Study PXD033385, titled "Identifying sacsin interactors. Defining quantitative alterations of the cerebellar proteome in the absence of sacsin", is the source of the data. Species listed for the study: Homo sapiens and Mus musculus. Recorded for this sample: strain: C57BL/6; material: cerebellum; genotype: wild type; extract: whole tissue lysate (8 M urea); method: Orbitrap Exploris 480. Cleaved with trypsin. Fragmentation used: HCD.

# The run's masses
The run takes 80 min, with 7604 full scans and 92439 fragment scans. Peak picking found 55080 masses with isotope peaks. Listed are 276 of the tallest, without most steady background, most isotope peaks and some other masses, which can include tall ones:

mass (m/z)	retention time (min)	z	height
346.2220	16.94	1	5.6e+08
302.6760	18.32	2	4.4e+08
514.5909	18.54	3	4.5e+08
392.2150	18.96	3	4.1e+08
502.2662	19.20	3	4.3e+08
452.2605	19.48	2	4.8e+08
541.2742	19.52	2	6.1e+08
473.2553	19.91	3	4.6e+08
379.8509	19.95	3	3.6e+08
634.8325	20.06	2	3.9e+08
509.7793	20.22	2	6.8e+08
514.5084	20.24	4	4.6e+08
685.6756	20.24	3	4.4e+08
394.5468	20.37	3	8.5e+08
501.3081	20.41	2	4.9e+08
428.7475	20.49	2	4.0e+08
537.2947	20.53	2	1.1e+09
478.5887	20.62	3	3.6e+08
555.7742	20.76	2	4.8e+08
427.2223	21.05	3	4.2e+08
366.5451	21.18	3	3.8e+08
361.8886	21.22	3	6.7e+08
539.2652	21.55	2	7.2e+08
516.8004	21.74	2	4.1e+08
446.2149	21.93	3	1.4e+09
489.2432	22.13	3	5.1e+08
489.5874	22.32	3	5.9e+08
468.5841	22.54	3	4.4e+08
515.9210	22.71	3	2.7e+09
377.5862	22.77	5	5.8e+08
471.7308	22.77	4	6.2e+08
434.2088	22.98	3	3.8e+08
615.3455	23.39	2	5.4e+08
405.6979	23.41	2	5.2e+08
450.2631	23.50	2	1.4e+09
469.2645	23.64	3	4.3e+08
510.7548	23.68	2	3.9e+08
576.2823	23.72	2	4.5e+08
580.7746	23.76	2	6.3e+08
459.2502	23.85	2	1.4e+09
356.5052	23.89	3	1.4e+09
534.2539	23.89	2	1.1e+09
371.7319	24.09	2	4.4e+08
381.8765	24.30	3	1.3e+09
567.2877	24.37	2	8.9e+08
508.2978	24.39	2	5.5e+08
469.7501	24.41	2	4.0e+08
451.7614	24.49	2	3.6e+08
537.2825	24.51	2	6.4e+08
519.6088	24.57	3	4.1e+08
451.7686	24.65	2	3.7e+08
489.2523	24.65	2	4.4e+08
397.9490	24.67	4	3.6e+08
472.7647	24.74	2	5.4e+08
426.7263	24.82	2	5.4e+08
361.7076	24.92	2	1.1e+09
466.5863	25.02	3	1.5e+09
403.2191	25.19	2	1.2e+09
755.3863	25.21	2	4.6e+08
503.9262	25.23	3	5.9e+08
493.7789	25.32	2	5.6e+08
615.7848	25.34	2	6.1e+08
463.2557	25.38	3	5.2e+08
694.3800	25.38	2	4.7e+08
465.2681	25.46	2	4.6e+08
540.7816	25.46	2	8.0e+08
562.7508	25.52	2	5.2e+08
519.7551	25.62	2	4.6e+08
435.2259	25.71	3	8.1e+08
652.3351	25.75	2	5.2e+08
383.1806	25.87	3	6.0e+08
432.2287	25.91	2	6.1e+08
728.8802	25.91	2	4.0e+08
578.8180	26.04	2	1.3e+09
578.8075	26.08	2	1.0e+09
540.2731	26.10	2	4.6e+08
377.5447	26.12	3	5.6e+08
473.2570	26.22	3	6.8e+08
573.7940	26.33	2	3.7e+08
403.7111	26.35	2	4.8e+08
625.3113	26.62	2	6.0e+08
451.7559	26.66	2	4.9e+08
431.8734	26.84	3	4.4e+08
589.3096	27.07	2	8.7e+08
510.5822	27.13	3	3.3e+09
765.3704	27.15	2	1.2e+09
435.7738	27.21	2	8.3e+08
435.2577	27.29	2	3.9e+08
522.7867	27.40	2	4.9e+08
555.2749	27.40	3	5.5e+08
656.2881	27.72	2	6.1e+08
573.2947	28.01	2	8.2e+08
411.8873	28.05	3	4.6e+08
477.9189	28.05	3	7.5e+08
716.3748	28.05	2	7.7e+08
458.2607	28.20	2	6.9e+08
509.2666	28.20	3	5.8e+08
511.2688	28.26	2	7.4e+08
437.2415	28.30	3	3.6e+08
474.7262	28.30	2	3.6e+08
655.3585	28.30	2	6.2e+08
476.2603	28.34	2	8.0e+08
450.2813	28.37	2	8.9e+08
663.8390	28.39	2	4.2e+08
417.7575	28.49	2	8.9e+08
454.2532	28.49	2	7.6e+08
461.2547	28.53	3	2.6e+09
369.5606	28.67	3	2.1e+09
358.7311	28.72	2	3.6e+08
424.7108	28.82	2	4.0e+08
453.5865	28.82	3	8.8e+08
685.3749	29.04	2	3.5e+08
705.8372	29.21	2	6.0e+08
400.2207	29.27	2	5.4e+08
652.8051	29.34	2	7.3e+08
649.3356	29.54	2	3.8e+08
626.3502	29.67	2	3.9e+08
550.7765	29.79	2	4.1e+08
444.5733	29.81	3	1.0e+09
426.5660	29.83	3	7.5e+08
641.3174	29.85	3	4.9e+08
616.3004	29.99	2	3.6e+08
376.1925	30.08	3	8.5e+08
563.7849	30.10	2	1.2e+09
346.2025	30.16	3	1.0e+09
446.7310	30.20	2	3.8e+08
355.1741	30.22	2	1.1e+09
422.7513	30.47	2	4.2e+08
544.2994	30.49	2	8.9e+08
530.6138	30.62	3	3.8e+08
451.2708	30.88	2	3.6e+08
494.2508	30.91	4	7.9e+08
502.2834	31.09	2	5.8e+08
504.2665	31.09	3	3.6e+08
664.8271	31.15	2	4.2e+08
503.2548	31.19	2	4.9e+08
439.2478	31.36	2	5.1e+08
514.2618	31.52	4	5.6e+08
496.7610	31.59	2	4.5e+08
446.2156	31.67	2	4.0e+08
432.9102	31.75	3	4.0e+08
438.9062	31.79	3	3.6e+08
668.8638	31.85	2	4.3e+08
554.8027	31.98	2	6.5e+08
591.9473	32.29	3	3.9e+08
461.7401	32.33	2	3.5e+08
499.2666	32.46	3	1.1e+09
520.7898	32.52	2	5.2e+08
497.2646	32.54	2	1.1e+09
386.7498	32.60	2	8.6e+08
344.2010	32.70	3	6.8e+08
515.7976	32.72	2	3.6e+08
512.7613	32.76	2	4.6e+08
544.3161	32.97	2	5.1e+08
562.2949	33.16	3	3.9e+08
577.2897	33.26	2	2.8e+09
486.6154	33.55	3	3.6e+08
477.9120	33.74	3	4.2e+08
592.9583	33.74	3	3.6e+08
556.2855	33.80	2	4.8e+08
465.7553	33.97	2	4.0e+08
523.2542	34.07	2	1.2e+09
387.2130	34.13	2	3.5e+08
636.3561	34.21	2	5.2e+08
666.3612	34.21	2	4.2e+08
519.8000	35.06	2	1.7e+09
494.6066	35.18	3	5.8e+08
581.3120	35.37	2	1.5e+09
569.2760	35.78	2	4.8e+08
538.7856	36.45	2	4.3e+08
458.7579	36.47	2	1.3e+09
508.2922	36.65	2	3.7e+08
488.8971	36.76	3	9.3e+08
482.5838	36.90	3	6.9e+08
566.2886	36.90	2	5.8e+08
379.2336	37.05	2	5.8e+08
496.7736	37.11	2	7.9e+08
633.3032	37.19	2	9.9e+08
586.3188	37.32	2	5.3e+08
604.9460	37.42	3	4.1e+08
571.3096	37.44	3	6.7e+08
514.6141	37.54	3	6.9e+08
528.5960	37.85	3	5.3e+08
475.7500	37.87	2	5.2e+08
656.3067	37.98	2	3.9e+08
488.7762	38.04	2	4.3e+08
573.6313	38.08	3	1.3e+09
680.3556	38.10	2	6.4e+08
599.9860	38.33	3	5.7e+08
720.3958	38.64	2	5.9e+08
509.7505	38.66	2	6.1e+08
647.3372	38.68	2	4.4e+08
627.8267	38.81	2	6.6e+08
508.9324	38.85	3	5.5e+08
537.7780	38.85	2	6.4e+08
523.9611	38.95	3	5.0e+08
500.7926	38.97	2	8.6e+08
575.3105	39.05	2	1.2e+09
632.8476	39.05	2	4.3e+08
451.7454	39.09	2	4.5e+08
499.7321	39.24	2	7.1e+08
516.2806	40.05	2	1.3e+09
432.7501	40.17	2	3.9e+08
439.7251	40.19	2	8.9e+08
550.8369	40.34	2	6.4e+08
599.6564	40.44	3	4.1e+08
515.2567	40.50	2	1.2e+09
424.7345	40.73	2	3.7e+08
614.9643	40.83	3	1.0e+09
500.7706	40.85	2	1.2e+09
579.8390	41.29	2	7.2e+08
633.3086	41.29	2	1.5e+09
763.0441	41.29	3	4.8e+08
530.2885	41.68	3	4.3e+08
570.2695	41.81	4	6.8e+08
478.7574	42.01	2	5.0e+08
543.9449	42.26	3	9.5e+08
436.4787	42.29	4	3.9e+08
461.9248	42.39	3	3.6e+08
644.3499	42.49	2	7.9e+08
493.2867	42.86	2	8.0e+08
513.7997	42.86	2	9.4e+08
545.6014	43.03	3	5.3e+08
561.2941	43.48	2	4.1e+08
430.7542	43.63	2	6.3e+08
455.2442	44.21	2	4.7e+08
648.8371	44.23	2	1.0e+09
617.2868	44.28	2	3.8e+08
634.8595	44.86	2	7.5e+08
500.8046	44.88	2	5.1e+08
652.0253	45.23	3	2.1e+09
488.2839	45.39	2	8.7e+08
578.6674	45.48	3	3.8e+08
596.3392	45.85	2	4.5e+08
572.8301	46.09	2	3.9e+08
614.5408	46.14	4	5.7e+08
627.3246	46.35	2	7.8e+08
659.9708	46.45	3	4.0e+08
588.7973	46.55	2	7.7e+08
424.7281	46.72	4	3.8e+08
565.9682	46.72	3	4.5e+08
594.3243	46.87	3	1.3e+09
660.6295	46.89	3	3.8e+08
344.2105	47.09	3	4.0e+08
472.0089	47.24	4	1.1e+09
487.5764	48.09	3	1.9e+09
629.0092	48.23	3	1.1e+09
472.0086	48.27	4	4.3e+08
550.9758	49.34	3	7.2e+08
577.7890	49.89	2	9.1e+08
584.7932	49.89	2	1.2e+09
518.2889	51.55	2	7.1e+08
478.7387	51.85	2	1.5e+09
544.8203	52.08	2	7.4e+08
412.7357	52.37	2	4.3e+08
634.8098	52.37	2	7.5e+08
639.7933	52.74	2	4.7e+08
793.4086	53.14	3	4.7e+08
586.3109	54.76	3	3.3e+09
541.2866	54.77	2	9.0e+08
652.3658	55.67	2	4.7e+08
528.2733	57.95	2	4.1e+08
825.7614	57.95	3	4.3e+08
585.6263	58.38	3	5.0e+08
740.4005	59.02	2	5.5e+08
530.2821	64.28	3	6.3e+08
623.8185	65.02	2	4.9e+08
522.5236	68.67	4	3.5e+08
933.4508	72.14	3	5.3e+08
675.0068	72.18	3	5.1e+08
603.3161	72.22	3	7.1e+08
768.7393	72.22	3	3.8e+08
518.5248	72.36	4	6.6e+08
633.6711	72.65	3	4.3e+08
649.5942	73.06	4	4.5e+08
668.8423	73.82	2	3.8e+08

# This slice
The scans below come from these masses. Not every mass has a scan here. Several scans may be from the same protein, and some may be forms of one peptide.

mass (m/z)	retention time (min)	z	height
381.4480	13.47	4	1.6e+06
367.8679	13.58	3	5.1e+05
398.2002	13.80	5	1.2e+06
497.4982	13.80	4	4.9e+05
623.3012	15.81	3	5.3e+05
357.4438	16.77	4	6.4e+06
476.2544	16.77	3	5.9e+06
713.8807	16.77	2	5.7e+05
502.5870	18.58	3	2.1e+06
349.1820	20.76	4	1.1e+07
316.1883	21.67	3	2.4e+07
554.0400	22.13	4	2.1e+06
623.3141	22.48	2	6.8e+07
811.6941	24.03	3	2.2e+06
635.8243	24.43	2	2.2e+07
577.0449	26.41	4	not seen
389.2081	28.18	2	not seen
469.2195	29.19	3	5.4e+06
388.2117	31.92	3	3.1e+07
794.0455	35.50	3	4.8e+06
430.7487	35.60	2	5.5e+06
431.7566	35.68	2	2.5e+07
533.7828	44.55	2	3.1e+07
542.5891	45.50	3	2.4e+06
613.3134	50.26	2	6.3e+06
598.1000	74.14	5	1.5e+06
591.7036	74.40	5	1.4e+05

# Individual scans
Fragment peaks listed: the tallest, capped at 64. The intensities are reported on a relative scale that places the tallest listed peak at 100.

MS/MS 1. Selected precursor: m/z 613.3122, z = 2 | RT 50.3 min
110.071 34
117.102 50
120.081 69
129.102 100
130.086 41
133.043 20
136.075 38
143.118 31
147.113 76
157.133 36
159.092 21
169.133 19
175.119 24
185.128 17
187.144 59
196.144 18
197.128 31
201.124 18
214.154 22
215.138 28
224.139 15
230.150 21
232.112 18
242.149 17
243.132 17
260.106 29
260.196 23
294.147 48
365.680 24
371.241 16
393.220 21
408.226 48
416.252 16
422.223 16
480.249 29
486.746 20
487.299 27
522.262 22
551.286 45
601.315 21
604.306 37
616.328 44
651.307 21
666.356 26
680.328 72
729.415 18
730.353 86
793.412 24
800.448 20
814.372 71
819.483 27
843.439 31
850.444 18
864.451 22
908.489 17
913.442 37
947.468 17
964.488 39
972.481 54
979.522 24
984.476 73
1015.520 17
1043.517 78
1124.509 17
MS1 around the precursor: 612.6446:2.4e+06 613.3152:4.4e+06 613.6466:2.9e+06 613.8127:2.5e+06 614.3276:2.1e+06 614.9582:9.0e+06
Proposed peptide: QLAVYEEFAR 0.99
What each peak is:
immonium F	120.081
immonium Y	136.075
y(1)	175.119
a(2)	214.154
b(2)-H2O	224.139
b(2)	242.149
y(3)	393.220
y(4)	522.262
prec-H2O²⁺	604.306
y(5)	651.307
y(6)	814.372
y(7)	913.442
y(8)	984.476
Likely also present: TIRPM[+15.9949]DIEAIEASVM[+15.9949]K (3+), giving y(1) 147.113, b(2) 215.138, y(2) 294.147, b(3) 371.241, y(4) 480.249, y(5) 551.286, y(6) 680.328, b(6) 730.353, y(7) 793.412, b(7) 843.439, y(8) 864.451, b(8) 972.481, b(9) 1043.517

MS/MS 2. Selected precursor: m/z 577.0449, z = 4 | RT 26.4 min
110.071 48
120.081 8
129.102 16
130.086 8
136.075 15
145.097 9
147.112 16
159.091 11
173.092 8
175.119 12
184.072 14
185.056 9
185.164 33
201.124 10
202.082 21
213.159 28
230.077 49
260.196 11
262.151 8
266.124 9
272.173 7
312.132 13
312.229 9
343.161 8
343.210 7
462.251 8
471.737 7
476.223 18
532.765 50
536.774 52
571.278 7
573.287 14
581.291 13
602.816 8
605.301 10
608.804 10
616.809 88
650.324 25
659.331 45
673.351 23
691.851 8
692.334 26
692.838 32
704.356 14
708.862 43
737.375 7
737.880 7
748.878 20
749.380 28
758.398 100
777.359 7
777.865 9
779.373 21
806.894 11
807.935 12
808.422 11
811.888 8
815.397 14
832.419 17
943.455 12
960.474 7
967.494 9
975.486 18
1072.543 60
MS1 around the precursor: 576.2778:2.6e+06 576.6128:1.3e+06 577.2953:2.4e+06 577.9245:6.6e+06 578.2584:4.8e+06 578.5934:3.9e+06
Proposed peptide: HQGGASRQELPALQQNQSDLK 0.99
What each peak is:
immonium H	110.071
y(1)-H2O	129.102
y(1)-NH3	130.086
y(1)	147.112
y(2)	260.196
b(2)	266.124
y(4)	462.251
y(8)-H2O²⁺	471.737
b(9)²⁺	476.223
b(10)²⁺	532.765
y(5)-NH3	573.287
b(11)²⁺	581.291
b(12)²⁺	616.809
b(13)²⁺	673.351
y(6)	704.356
b(14)²⁺	737.375
b(14)²⁺+i	737.880
y(7)	832.419
y(8)-NH3	943.455
y(8)	960.474
Likely also present: NDISSHPPVEGSYAPR (3+), giving y(1) 175.119, b(2) 230.077, y(2) 272.173, b(3) 343.161, y(3) 343.210, y(6) 650.324, y(9) 975.486, y(10) 1072.543

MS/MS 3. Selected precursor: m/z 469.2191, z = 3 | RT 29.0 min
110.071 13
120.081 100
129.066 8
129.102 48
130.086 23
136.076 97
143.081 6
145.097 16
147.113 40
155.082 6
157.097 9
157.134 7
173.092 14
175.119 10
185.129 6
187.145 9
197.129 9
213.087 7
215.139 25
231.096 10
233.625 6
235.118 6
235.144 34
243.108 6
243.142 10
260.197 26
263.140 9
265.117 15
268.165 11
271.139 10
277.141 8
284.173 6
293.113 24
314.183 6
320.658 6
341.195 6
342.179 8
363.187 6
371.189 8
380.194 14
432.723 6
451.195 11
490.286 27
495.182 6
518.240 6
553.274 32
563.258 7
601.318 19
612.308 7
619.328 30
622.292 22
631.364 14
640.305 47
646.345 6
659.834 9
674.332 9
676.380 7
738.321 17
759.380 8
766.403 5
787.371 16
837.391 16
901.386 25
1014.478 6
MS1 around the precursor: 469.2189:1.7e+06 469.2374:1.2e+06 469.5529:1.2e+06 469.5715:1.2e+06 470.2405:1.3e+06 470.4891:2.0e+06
Proposed peptide: VYEIYGYHM[+15.9949]SK 0.99
What each peak is:
immonium H	110.071
y(1)-H2O	129.102
y(1)-NH3	130.086
immonium Y	136.076
y(1)	147.113
a(2)	235.144
b(2)	263.140
y(7)²⁺	451.195
y(4)	518.240
y(9)-H2O²⁺	563.258
y(6)	738.321
y(7)-CH4SO	837.391
y(7)	901.386
y(8)	1014.478
Likely also present: SPRPDSFETEIK (3+), giving y(2) 260.197, b(3) 341.195, y(4) 490.286, b(5) 553.274, y(5) 619.328, b(6) 640.305, y(6) 766.403, b(7) 787.371

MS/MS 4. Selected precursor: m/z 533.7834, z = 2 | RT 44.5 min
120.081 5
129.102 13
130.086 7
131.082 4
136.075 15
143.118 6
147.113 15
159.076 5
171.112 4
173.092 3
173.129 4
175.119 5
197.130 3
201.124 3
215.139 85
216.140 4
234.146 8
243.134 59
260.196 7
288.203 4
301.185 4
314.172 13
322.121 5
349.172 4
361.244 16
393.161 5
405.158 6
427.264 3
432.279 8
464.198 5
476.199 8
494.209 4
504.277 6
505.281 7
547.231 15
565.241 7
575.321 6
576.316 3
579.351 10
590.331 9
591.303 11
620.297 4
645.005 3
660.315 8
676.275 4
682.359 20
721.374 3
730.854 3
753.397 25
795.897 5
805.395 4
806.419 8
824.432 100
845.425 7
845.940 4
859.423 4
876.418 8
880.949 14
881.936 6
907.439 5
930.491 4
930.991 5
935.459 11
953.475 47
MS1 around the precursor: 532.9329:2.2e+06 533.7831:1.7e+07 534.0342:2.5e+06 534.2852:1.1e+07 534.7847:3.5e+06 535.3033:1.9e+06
Proposed peptide: IEAACFATIK 0.99
What each peak is:
immonium F	120.081
y(1)-H2O	129.102
y(1)-NH3	130.086
y(1)	147.113
AT internal	173.092
a(2)	215.139
a(2)+i	216.140
b(2)	243.134
y(2)	260.196
b(3)	314.172
ACF internal	322.121
y(3)	361.244
AACF internal	393.161
y(4)	432.279
y(5)	579.351
y(6)	682.359
y(7)	753.397
y(8)-H2O	806.419
y(8)	824.432
y(9)-H2O	935.459
y(9)	953.475

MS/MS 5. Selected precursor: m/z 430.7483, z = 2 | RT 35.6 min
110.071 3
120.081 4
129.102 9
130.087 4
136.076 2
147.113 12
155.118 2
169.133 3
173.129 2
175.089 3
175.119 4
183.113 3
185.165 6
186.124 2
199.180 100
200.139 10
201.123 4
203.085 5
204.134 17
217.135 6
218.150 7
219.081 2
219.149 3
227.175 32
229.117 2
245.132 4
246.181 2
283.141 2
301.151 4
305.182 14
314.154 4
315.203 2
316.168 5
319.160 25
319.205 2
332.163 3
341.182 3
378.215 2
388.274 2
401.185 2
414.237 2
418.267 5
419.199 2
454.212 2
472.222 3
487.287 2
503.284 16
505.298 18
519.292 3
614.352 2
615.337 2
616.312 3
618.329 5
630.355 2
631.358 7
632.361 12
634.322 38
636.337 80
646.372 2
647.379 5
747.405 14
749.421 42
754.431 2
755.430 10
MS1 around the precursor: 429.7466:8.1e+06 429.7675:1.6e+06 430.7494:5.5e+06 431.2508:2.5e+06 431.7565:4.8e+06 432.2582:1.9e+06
Proposed peptide: ILM[+15.9949]S[-18.0106]LSAK 0.90
What each peak is:
y(1)-H2O	129.102
y(1)-NH3	130.087
y(1)	147.113
a(2)	199.180
y(2)-H2O	200.139
y(2)-NH3	201.123
y(2)	218.150
b(2)	227.175
y(3)	305.182
S[-18.0106]LSA internal	341.182
y(4)	418.267
y(5)	487.287
y(6)-H2O	616.312
y(6)	634.322
y(7)	747.405

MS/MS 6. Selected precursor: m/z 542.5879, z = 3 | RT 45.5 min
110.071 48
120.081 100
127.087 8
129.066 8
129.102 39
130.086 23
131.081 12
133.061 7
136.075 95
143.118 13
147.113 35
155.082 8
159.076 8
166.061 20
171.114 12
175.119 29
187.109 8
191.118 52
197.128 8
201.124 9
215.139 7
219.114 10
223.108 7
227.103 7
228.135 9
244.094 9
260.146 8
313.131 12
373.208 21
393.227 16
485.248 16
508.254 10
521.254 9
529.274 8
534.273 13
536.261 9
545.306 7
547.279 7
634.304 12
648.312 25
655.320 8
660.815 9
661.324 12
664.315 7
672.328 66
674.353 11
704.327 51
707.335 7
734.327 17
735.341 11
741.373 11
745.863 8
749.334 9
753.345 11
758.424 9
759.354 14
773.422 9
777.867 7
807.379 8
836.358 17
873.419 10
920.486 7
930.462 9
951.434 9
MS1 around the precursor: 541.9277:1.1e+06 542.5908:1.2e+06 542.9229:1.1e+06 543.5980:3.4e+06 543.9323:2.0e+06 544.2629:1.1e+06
Proposed peptide: AFSYRQM[+15.9949]AFDFAR 0.99
What each peak is:
immonium F	120.081
immonium Y	136.075
y(1)	175.119
a(2)	191.118
b(2)	219.114
y(3)	393.227
y(4)	508.254
y(5)	655.320
y(10)²⁺	660.815
y(11)-CH4SO²⁺	672.328
y(11)²⁺	704.327
y(12)-CH4SO²⁺	745.863
y(12)²⁺	777.867

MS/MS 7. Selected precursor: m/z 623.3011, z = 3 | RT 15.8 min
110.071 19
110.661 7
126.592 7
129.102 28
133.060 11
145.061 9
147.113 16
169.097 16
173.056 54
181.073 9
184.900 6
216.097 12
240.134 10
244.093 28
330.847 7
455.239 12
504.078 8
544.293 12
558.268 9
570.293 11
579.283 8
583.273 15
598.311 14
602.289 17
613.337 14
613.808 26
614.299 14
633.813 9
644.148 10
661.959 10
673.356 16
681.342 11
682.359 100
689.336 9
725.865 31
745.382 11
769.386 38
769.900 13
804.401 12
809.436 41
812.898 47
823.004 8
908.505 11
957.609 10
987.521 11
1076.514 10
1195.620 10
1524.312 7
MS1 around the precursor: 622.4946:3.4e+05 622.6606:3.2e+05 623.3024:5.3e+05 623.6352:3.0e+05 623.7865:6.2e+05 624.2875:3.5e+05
Proposed peptide: DGASSSPAASEVPSRGQHK 0.99
What each peak is:
immonium H	110.071
y(1)-H2O	129.102
a(2)	145.061
y(1)	147.113
PA internal	169.097
b(2)	173.056
a(3)	216.097
PAA internal	240.134
b(3)	244.093
y(11)²⁺	598.311
y(13)-H2O²⁺	673.356
y(13)²⁺	682.359
y(14)²⁺	725.865
y(15)²⁺	769.386
y(16)-NH3²⁺	804.401
y(7)	809.436
y(16)²⁺	812.898
y(8)	908.505
y(11)	1195.620

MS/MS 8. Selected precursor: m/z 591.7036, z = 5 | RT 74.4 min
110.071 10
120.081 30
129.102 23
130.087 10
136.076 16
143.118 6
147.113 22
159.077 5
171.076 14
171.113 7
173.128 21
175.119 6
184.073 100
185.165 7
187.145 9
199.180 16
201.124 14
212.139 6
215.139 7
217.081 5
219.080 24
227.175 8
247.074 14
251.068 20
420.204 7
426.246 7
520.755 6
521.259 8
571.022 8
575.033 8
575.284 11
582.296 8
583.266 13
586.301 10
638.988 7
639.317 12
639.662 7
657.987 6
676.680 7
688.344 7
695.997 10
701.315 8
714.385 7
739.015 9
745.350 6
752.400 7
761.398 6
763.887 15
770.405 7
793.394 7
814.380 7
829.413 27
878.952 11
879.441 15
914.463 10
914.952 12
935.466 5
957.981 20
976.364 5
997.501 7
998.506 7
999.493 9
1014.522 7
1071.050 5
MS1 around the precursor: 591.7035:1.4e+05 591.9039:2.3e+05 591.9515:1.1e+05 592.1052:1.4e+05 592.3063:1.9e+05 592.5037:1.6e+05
Proposed peptide: DMANPTALLLSAVMMLRHMGLFDHAAK 0.90
What each peak is:
immonium H	110.071
immonium F	120.081
y(1)-H2O	129.102
y(1)-NH3	130.087
y(1)	147.113
y(2)-NH3	201.124
a(2)	219.080
b(2)	247.074
y(4)	426.246
y(15)³⁺	586.301
y(17)³⁺	638.988
y(17)³⁺+i	639.317
y(18)³⁺	676.680
y(6)	688.344
y(19)³⁺	714.385
y(13)²⁺	763.887
b(8)	814.380
y(14)²⁺	829.413
y(15)²⁺	878.952
y(16)²⁺	914.463
y(17)²⁺	957.981
y(18)²⁺	1014.522
y(19)²⁺	1071.050

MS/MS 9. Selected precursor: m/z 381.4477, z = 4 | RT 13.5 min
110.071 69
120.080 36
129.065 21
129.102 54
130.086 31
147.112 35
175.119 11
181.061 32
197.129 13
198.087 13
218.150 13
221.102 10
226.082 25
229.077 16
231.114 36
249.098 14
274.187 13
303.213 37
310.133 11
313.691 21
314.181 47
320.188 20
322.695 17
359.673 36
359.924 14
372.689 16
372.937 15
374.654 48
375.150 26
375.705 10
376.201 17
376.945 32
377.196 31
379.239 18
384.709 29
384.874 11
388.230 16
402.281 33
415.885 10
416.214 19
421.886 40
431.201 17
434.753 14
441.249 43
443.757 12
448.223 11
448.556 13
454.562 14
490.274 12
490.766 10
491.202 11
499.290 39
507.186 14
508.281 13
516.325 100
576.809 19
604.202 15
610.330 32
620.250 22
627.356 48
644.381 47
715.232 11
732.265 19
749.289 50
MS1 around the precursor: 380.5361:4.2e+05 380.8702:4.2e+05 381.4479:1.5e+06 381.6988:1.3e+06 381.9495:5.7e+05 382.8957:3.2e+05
Proposed peptide: QNQHEELQNVRK 0.99
What each peak is:
immonium H	110.071
y(1)-H2O	129.102
y(1)-NH3	130.086
y(1)	147.112
b(2)-NH3	226.082
y(2)	303.213
b(5)-H2O²⁺	310.133
y(5)-NH3²⁺	314.181
y(5)²⁺	322.695
b(6)-H2O²⁺	374.654
b(6)-NH3²⁺	375.150
prec-H2O⁴⁺	376.945
prec-H2O⁴⁺+i	377.196
y(6)²⁺	379.239
y(9)³⁺	384.874
y(3)	402.281
y(7)-H2O²⁺	434.753
y(7)²⁺	443.757
b(4)-NH3	491.202
y(8)²⁺	508.281
y(4)	516.325
y(9)²⁺	576.809
y(5)-NH3	627.356
y(5)	644.381
b(6)-NH3	749.289

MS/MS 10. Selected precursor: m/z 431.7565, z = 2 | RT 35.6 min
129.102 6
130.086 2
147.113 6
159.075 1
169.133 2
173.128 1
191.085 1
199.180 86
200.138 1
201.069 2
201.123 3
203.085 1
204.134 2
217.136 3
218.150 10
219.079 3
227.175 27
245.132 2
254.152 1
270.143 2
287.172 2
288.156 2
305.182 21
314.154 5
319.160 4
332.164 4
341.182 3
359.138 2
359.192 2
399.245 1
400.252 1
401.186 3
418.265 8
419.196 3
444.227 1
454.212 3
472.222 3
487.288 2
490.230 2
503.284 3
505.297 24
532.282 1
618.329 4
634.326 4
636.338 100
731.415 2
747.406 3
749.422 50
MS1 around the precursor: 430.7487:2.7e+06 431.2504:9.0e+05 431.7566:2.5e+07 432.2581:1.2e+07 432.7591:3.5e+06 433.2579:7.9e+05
Compared with scan 5, this peptide measures about 2.02 Da heavier. Recurring here: scan 5's b(2), y(1), y(2), y(3) and y(4). Shifted by that mass: that scan's y(6) to 636.338, y(7) to 749.422.
Proposed peptide: ILMSLSAK 0.99
What each peak is:
y(1)-H2O	129.102
y(1)-NH3	130.086
y(1)	147.113
SA internal	159.075
MS-CO internal	191.085
a(2)	199.180
y(2)-H2O	200.138
MS-H2O internal	201.069
y(2)-NH3	201.123
LM-CO internal	217.136
y(2)	218.150
MS internal	219.079
b(2)	227.175
LM internal	245.132
y(3)-H2O	287.172
y(3)-NH3	288.156
y(3)	305.182
LMS-H2O internal	314.154
LMS internal	332.164
SLSA internal	359.192
y(4)-H2O	400.252
y(4)	418.265
MSLS internal	419.196
y(5)-H2O	487.288
y(5)	505.297
y(6)-H2O	618.329
y(6)	636.338
y(7)-H2O	731.415
y(7)	749.422

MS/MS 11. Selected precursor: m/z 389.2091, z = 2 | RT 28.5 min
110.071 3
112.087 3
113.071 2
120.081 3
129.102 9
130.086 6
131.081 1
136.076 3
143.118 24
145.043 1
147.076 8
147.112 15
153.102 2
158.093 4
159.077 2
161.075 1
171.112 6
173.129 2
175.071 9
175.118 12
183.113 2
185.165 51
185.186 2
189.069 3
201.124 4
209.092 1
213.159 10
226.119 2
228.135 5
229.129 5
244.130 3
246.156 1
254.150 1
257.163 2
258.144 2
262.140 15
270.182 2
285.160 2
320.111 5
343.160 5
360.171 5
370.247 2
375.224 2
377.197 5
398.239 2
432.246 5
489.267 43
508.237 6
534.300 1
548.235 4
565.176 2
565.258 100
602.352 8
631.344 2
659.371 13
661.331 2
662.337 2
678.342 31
Proposed peptide: VLGMMAR 0.99
What each peak is:
immonium R-NH3	112.087
LG-CO internal	143.118
y(1)-NH3	158.093
GM-CO internal	161.075
LG internal	171.112
y(1)	175.118
a(2)	185.165
GM internal	189.069
b(2)	213.159
y(2)-NH3	229.129
y(2)	246.156
b(3)	270.182
GMM internal	320.111
y(3)-NH3	360.171
y(3)	377.197
y(4)	508.237
y(5)-NH3	548.235
y(5)	565.258
y(6)	678.342

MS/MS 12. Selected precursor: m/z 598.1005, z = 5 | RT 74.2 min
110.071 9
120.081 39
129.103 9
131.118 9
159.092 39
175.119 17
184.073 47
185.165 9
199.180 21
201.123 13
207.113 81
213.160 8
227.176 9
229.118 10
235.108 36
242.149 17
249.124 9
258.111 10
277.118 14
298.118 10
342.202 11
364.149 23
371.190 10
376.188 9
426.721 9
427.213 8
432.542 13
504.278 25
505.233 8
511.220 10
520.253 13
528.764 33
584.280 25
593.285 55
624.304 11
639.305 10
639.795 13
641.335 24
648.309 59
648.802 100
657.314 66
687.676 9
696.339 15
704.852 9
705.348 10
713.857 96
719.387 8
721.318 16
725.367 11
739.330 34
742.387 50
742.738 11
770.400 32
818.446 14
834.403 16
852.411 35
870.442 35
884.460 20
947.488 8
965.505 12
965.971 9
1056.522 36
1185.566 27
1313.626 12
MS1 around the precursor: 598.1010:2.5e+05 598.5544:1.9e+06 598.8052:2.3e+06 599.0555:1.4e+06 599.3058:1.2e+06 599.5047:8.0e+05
Proposed peptide: DM[+15.9949]ANPTALLLSAVM[+15.9949]MLRHMGLFDHAAK 0.15; alternatively DM[+15.9949]ANPTALLLSAVMM[+15.9949]LRHMGLFDHAAK 0.10; alternatively DM[+15.9949]ANPTALLLSAVMMLRHM[+15.9949]GLFDHAAK 0.10; alternatively QIEYEYKLAQALHEMREQHDAQVR at M+1 0.05
What each peak is (top candidate):
immonium H	110.071
immonium F	120.081
y(1)-H2O	129.103
y(2)-NH3	201.123
y(10)³⁺	376.188
y(17)²⁺	965.971
b(10)	1056.522

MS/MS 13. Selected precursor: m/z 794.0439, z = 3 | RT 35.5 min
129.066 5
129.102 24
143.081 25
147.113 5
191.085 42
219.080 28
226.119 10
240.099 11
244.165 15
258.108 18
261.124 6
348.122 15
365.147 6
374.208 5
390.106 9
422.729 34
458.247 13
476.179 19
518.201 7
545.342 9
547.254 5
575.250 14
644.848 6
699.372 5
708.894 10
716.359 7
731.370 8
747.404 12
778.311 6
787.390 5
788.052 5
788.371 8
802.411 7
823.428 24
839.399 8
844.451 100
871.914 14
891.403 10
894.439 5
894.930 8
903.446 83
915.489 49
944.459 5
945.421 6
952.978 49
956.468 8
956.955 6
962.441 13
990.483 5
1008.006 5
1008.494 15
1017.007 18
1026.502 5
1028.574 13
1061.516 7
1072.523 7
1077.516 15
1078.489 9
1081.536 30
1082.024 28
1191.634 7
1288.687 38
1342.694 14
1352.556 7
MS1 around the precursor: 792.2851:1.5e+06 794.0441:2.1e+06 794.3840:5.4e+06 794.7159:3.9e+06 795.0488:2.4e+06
Proposed peptide: SMEQVC[+57.0215]GGDKPYIAPSDLERK 0.99
What each peak is:
y(1)-H2O	129.102
y(1)	147.113
a(2)	191.085
b(2)	219.080
EQ-H2O internal	240.099
EQ internal	258.108
PY internal	261.124
b(3)	348.122
y(6)²⁺	374.208
C[+57.0215]GGD internal	390.106
y(7)²⁺	422.729
y(8)²⁺	458.247
b(4)	476.179
y(4)	545.342
a(5)	547.254
b(5)	575.250
y(11)²⁺	644.848
y(12)²⁺	708.894
y(6)	747.404
prec-NH3³⁺	788.371
y(15)²⁺	823.428
y(7)	844.451
y(16)-H2O²⁺	894.439
y(16)-NH3²⁺	894.930
y(16)²⁺	903.446
y(8)	915.489
y(17)-NH3²⁺	944.459
y(17)²⁺	952.978
y(18)-H2O²⁺	1008.006
y(18)-NH3²⁺	1008.494
y(18)²⁺	1017.007
y(9)	1028.574
y(19)-H2O²⁺	1072.523
y(19)²⁺	1081.536
y(10)	1191.634
y(11)	1288.687
b(12)	1352.556

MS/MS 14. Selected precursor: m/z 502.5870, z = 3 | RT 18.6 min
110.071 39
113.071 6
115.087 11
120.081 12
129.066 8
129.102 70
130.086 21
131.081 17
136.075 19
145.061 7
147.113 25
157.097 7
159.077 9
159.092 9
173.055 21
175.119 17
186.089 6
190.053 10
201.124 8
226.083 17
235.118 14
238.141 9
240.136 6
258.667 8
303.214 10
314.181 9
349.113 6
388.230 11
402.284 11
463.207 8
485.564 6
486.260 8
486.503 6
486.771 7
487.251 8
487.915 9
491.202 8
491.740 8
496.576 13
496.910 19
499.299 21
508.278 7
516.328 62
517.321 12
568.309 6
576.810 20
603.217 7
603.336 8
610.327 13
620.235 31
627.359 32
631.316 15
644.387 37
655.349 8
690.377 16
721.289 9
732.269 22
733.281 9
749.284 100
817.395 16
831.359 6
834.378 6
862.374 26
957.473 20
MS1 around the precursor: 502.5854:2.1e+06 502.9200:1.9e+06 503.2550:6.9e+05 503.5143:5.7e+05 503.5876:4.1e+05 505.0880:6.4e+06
Against scan 9, this peptide measures about 17.02 Da lighter. Shared peaks include scan 9's y(1), y(2), y(3), y(4), y(5), y(8)²⁺ and y(9)²⁺.
Proposed peptide: [-17.0265]-QNQHEELQNVRK 0.99
What each peak is:
immonium H	110.071
y(1)-H2O	129.102
y(1)-NH3	130.086
y(1)	147.113
b(2)	226.083
y(4)²⁺	258.667
y(2)	303.214
y(5)-NH3²⁺	314.181
y(3)	402.284
a(4)	463.207
b(4)	491.202
prec-H2O³⁺	496.576
prec-NH3³⁺	496.910
y(4)-NH3	499.299
y(8)²⁺	508.278
y(4)	516.328
y(9)²⁺	576.810
b(5)-NH3	603.217
b(5)	620.235
y(5)-NH3	627.359
y(5)	644.387
a(6)	721.289
b(6)-NH3	732.269
b(6)	749.284
a(7)	834.378
b(7)	862.374

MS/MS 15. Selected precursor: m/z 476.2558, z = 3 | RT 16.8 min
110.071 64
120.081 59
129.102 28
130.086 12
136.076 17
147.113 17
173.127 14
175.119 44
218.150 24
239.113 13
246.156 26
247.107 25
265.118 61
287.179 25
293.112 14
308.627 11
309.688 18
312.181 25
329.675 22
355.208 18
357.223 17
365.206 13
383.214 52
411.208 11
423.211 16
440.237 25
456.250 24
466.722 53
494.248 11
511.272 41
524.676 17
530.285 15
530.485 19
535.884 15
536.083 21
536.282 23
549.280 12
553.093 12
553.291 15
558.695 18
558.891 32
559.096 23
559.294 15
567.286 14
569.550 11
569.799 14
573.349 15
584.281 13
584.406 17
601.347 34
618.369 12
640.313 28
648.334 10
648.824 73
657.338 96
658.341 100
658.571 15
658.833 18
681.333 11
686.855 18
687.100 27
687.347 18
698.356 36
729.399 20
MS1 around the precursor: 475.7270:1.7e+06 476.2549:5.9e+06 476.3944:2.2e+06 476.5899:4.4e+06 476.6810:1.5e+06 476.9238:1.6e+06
Proposed peptide: LSRPFQNQTHAK 0.99
What each peak is:
immonium H	110.071
immonium F	120.081
y(1)-H2O	129.102
y(1)-NH3	130.086
y(1)	147.113
a(2)	173.127
y(2)	218.150
y(3)	355.208
b(3)	357.223
b(6)²⁺	365.206
y(4)	456.250
y(5)-NH3	567.286
a(5)	573.349
b(5)	601.347
y(11)-H2O²⁺	648.334
y(11)-NH3²⁺	648.824
y(11)²⁺	657.338
y(6)-NH3	681.333
y(6)	698.356
b(6)	729.399

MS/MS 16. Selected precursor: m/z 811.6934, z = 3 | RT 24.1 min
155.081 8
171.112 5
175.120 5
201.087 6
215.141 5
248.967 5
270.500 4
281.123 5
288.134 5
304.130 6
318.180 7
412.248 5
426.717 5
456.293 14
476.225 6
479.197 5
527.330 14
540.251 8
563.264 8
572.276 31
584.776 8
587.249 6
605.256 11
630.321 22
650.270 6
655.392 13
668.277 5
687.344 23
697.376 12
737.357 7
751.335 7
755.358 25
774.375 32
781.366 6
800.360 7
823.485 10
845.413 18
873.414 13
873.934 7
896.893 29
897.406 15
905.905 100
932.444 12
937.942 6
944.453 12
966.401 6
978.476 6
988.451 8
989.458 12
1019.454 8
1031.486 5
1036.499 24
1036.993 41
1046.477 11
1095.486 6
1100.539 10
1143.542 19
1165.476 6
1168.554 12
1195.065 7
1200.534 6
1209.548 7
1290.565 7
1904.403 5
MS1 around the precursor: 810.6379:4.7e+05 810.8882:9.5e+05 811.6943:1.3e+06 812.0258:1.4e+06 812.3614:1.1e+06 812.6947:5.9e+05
Proposed peptide: TSSFAEPGGGGGGGGGGPGGSASGPGGTGGGK 0.90
What each peak is:
PG internal	155.081
AE internal	201.087
y(4)	318.180
y(15)-H2O²⁺	563.264
y(15)²⁺	572.276
b(6)-H2O	605.256
y(8)	630.321
y(9)	687.344
y(10)	774.375
y(23)²⁺	800.360
y(11)	845.413
y(26)-H2O²⁺	896.893
y(26)²⁺	905.905
y(12)	932.444
y(13)	989.458
y(14)	1046.477
y(15)	1143.542

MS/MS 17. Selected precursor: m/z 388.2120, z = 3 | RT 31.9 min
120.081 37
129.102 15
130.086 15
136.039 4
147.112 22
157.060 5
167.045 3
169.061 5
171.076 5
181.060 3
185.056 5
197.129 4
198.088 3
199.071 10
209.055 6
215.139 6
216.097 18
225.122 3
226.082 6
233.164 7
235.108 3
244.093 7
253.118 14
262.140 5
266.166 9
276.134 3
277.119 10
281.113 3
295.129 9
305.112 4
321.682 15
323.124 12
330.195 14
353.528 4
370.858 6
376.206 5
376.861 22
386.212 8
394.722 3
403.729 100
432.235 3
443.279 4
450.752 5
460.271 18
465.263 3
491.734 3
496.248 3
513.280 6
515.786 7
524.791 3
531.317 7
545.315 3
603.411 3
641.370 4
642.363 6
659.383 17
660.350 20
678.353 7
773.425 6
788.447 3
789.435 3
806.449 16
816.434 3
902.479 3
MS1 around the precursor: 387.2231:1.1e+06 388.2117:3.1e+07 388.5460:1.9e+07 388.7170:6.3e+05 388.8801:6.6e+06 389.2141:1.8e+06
Proposed peptide: NELFQRLDK 0.99
What each peak is:
immonium F	120.081
y(1)-H2O	129.102
y(1)-NH3	130.086
y(1)	147.112
a(2)	216.097
b(2)-H2O	226.082
b(2)	244.093
y(2)	262.140
y(4)²⁺	266.166
FQ internal	276.134
y(5)-NH3²⁺	321.682
y(5)²⁺	330.195
y(6)-H2O²⁺	394.722
y(6)²⁺	403.729
FQR internal	432.235
y(7)²⁺	460.271
QRLD internal	513.280
y(8)-H2O²⁺	515.786
y(8)²⁺	524.791
LFQR internal	545.315
y(5)-H2O	641.370
y(5)-NH3	642.363
y(5)	659.383
y(6)-H2O	788.447
y(6)	806.449

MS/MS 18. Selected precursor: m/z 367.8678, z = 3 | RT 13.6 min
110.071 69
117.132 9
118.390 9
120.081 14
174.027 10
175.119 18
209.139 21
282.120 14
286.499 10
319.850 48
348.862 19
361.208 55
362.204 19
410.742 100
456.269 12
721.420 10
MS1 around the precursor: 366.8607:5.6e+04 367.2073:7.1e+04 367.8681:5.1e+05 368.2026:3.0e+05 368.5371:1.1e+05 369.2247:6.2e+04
Proposed peptide: GSHVFTAARR 0.90
What each peak is:
immonium H	110.071
immonium F	120.081
y(1)	175.119
b(3)	282.120
y(8)³⁺	319.850
y(9)³⁺	348.862
y(6)²⁺	361.208
y(7)²⁺	410.742
y(4)-NH3	456.269
y(6)	721.420

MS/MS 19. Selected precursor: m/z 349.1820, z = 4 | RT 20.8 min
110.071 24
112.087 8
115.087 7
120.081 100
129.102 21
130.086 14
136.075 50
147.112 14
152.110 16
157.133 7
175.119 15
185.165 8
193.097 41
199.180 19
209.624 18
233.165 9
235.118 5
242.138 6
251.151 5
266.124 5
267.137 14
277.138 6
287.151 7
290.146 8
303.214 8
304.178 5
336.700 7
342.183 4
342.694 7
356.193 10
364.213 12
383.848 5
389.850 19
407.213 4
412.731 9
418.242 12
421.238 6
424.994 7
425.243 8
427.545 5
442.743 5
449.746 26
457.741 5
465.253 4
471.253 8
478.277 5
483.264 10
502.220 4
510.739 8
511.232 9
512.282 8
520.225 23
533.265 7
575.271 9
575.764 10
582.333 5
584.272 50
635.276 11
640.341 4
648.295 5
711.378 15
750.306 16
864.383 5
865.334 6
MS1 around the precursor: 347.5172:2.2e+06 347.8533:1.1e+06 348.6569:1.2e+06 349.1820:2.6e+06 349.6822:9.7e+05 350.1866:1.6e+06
Proposed peptide: LIFRESDN[+0.9840]DRK 0.99
What each peak is:
immonium R-NH3	112.087
immonium F	120.081
y(1)-H2O	129.102
y(1)-NH3	130.086
y(1)	147.112
y(2)²⁺	152.110
a(2)	199.180
y(3)²⁺	209.624
y(4)²⁺	267.137
y(2)	303.214
FR internal	304.178
y(9)³⁺	389.850
y(3)	418.242
y(10)³⁺	427.545
y(8)²⁺	510.739
y(4)	533.265
y(9)-H2O²⁺	575.271
y(9)-NH3²⁺	575.764
y(9)²⁺	584.272
y(5)	648.295

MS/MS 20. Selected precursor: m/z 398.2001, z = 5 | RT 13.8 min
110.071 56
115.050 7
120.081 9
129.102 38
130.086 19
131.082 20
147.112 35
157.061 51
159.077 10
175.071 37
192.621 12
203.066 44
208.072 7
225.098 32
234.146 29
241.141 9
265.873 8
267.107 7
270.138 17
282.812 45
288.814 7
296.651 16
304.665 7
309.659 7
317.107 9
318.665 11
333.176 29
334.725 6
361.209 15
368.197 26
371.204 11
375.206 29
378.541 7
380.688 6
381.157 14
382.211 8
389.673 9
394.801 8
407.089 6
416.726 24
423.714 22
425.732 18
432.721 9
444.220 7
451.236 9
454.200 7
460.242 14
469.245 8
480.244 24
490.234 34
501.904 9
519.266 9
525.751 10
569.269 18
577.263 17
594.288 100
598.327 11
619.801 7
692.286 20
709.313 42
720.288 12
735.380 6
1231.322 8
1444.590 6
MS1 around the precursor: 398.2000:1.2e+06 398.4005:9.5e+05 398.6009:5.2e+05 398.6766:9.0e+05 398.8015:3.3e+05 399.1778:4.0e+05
Proposed peptide: SHGRTPLTSADEHNIHSK 0.99
What each peak is:
immonium H	110.071
y(1)-H2O	129.102
y(1)-NH3	130.086
SA-CO internal	131.082
y(1)	147.112
SA internal	159.077
b(2)	225.098
y(2)	234.146
EH internal	267.107
b(5)²⁺	270.138
y(7)³⁺	288.814
b(6)-H2O²⁺	309.659
b(6)²⁺	318.665
y(6)²⁺	368.197
y(3)	371.204
b(7)²⁺	375.206
prec-NH3⁵⁺	394.801
b(8)-H2O²⁺	416.726
y(7)-H2O²⁺	423.714
b(8)²⁺	425.732
y(7)²⁺	432.721
b(9)-H2O²⁺	460.242
b(9)²⁺	469.245
y(8)²⁺	490.234
b(14)³⁺	501.904
y(9)²⁺	525.751
y(10)²⁺	569.269
y(5)	598.327
y(11)²⁺	619.801
y(6)	735.380
Likely also present: SDNFGEK (2+), giving b(2) 203.066, b(3) 317.107, y(3) 333.176, y(4) 480.244, y(5) 594.288, y(6) 709.313

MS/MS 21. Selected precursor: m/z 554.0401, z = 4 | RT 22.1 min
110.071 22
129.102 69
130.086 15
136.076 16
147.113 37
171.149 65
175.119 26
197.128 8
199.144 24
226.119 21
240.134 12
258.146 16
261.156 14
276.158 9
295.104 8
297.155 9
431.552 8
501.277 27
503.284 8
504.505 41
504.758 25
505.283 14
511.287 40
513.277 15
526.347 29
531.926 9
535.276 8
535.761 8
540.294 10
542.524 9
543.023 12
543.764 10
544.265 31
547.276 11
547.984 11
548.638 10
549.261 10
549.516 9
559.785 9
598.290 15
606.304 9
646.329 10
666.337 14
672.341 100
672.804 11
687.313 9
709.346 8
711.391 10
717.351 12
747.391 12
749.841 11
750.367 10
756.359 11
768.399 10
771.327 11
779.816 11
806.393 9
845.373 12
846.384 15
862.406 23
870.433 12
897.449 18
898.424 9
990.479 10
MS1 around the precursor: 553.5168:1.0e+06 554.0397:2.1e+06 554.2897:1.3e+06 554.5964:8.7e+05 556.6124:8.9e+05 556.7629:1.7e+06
Proposed peptide: VVPQRSEIGEKQDTELQEK 0.90
What each peak is:
y(1)-H2O	129.102
y(1)-NH3	130.086
y(1)	147.113
a(2)	171.149
b(2)	199.144
y(2)-H2O	258.146
y(2)	276.158
y(17)⁴⁺	504.505
y(17)⁴⁺+i	504.758
y(9)²⁺	559.785
y(5)	646.329
y(17)³⁺	672.341
y(6)	747.391
y(7)-NH3	845.373
y(7)	862.406
y(8)	990.479

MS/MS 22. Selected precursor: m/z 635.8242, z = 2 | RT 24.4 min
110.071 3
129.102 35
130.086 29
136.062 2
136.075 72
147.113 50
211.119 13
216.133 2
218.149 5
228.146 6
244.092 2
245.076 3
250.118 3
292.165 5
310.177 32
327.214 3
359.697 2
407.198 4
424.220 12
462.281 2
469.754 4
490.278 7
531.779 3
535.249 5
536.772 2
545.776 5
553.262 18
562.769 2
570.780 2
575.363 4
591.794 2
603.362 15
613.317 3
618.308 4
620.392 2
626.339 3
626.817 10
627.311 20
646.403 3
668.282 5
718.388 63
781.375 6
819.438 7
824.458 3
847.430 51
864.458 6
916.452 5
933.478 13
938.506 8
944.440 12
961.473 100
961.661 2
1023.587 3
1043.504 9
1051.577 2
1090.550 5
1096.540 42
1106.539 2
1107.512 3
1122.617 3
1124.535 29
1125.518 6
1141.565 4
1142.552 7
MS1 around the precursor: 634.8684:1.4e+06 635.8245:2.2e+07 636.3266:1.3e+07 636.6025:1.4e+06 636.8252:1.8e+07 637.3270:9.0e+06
Proposed peptide: ARVYLDENYK 0.99
What each peak is:
y(1)-H2O	129.102
y(1)-NH3	130.086
immonium Y	136.075
y(1)	147.113
b(2)-NH3	211.119
b(2)	228.146
EN internal	244.092
DE internal	245.076
y(2)-H2O	292.165
y(2)	310.177
b(3)	327.214
b(6)²⁺	359.697
y(3)	424.220
a(4)	462.281
b(4)	490.278
y(4)-H2O	535.249
y(4)	553.262
b(9)²⁺	562.769
a(5)	575.363
y(9)-NH3²⁺	591.794
b(5)	603.362
prec-H2O²⁺	626.817
prec-NH3²⁺	627.311
y(5)	668.282
b(6)	718.388
y(6)	781.375
a(7)	819.438
b(7)	847.430
a(8)	933.478
y(7)	944.440
b(8)	961.473
y(8)	1043.504
a(9)	1096.540
b(9)-NH3	1107.512
b(9)	1124.535

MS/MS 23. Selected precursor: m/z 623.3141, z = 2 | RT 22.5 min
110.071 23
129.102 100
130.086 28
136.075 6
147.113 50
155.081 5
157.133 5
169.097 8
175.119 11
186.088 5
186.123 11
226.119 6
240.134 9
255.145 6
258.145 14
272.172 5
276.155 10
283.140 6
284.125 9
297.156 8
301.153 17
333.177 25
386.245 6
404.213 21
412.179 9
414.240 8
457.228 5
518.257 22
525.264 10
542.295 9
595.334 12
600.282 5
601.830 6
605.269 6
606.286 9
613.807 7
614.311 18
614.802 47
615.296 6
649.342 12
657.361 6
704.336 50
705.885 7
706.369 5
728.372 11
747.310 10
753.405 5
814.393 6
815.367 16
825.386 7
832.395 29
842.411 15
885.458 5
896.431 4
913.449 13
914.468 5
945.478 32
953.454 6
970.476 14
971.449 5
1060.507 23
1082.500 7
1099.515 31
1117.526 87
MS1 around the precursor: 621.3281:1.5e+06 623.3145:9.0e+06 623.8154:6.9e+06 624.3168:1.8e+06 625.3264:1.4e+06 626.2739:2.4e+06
Proposed peptide: KGDLQWNAGEK 0.99
What each peak is:
y(1)-H2O	129.102
y(1)-NH3	130.086
y(1)	147.113
b(2)-NH3	169.097
NA internal	186.088
b(2)	186.123
y(2)-H2O	258.145
y(2)	276.155
b(3)-H2O	283.140
b(3)-NH3	284.125
b(3)	301.153
y(3)	333.177
y(4)	404.213
b(8)²⁺	457.228
y(5)	518.257
b(5)-NH3	525.264
b(5)	542.295
prec-H2O²⁺	614.311
prec-NH3²⁺	614.802
y(6)	704.336
b(6)	728.372
y(7)-NH3	815.367
b(7)-NH3	825.386
y(7)	832.395
b(7)	842.411
a(8)	885.458
b(8)-NH3	896.431
b(8)	913.449
y(8)	945.478
b(9)-NH3	953.454
b(9)	970.476
y(9)	1060.507
b(10)	1099.515
y(10)	1117.526

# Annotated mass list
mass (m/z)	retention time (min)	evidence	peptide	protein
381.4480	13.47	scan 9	QNQHEELQNVRK	Atl2
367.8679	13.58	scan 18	GSHVFTAARR	Ssb
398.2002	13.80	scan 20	SHGRTPLTSADEHNIHSK	Cep170
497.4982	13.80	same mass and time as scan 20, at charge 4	SHGRTPLTSADEHNIHSK	Cep170
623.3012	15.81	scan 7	DGASSSPAASEVPSRGQHK	Mindy2
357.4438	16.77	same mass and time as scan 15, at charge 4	LSRPFQNQTHAK	Mapk9 (or a close relative)
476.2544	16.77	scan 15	LSRPFQNQTHAK	Mapk9 (or a close relative)
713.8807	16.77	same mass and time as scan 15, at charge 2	LSRPFQNQTHAK	Mapk9 (or a close relative)
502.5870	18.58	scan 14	[-17.0265]-QNQHEELQNVRK	Atl2
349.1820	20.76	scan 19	LIFRESDN[+0.9840]DRK	Inpp5a
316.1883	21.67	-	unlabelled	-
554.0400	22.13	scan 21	VVPQRSEIGEKQDTELQEK	Cep170
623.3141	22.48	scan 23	KGDLQWNAGEK	Snap91
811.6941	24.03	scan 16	TSSFAEPGGGGGGGGGGPGGSASGPGGTGGGK	Gsk3a
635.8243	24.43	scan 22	ARVYLDENYK	Inpp5a
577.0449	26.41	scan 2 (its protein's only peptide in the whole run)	HQGGASRQELPALQQNQSDLK	Macf1 (rests on one peptide)
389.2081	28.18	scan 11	VLGMMAR	Cnot1
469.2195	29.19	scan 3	VYEIYGYHM[+15.9949]SK	Pgm2l1
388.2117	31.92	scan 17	NELFQRLDK	Hadh
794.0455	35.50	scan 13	SMEQVC[+57.0215]GGDKPYIAPSDLERK	Atl2
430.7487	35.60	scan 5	ILM[+15.9949]S[-18.0106]LSAK	Inpp5a
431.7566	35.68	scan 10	ILMSLSAK	Inpp5a
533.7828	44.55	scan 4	IEAACFATIK	Idh3a
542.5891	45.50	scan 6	AFSYRQM[+15.9949]AFDFAR	Snap91
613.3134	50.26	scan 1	QLAVYEEFAR	Cnot1
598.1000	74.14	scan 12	DM[+15.9949]ANPTALLLSAVM[+15.9949]MLRHMGLFDHAAK (only a guess)	Idh3a, if the peptide is right
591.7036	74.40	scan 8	DMANPTALLLSAVMMLRHMGLFDHAAK	Idh3a

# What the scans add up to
- Scans 1 and 11: 2 peptides of CCR4-NOT transcription complex subunit 1 (Cnot1, Q6ZQ08). These scans cover residues 293-299 and 1567-1576 of its 2375 residues.
- Scans 4 and 8: 2 peptides of Isocitrate dehydrogenase [NAD] subunit alpha, mitochondrial (Idh3a, Q9D6R2). These scans cover residues 300-336 of its 366 residues. Scan 12 may belong here too.
- Scans 5, 10, 19 and 22: 3 peptides of Inositol polyphosphate-5-phosphatase A (Inpp5a, Q7TNC9). These scans cover residues 87-96, 266-276 and 351-358 of its 412 residues.
- Scans 6 and 23: 2 peptides of Clathrin coat assembly protein AP180 (Snap91, Q61548). These scans cover residues 135-147 and 775-785 of its 901 residues.
- Scans 9, 13 and 14: 2 peptides of Atlastin-2 (Atl2, Q6PA06). These scans cover residues 271-282 and 397-417 of its 583 residues.
- Scans 20 and 21: 2 peptides of Centrosomal protein of 170 kDa (Cep170, Q6A065). These scans cover residues 657-675 and 1040-1057 of its 1588 residues.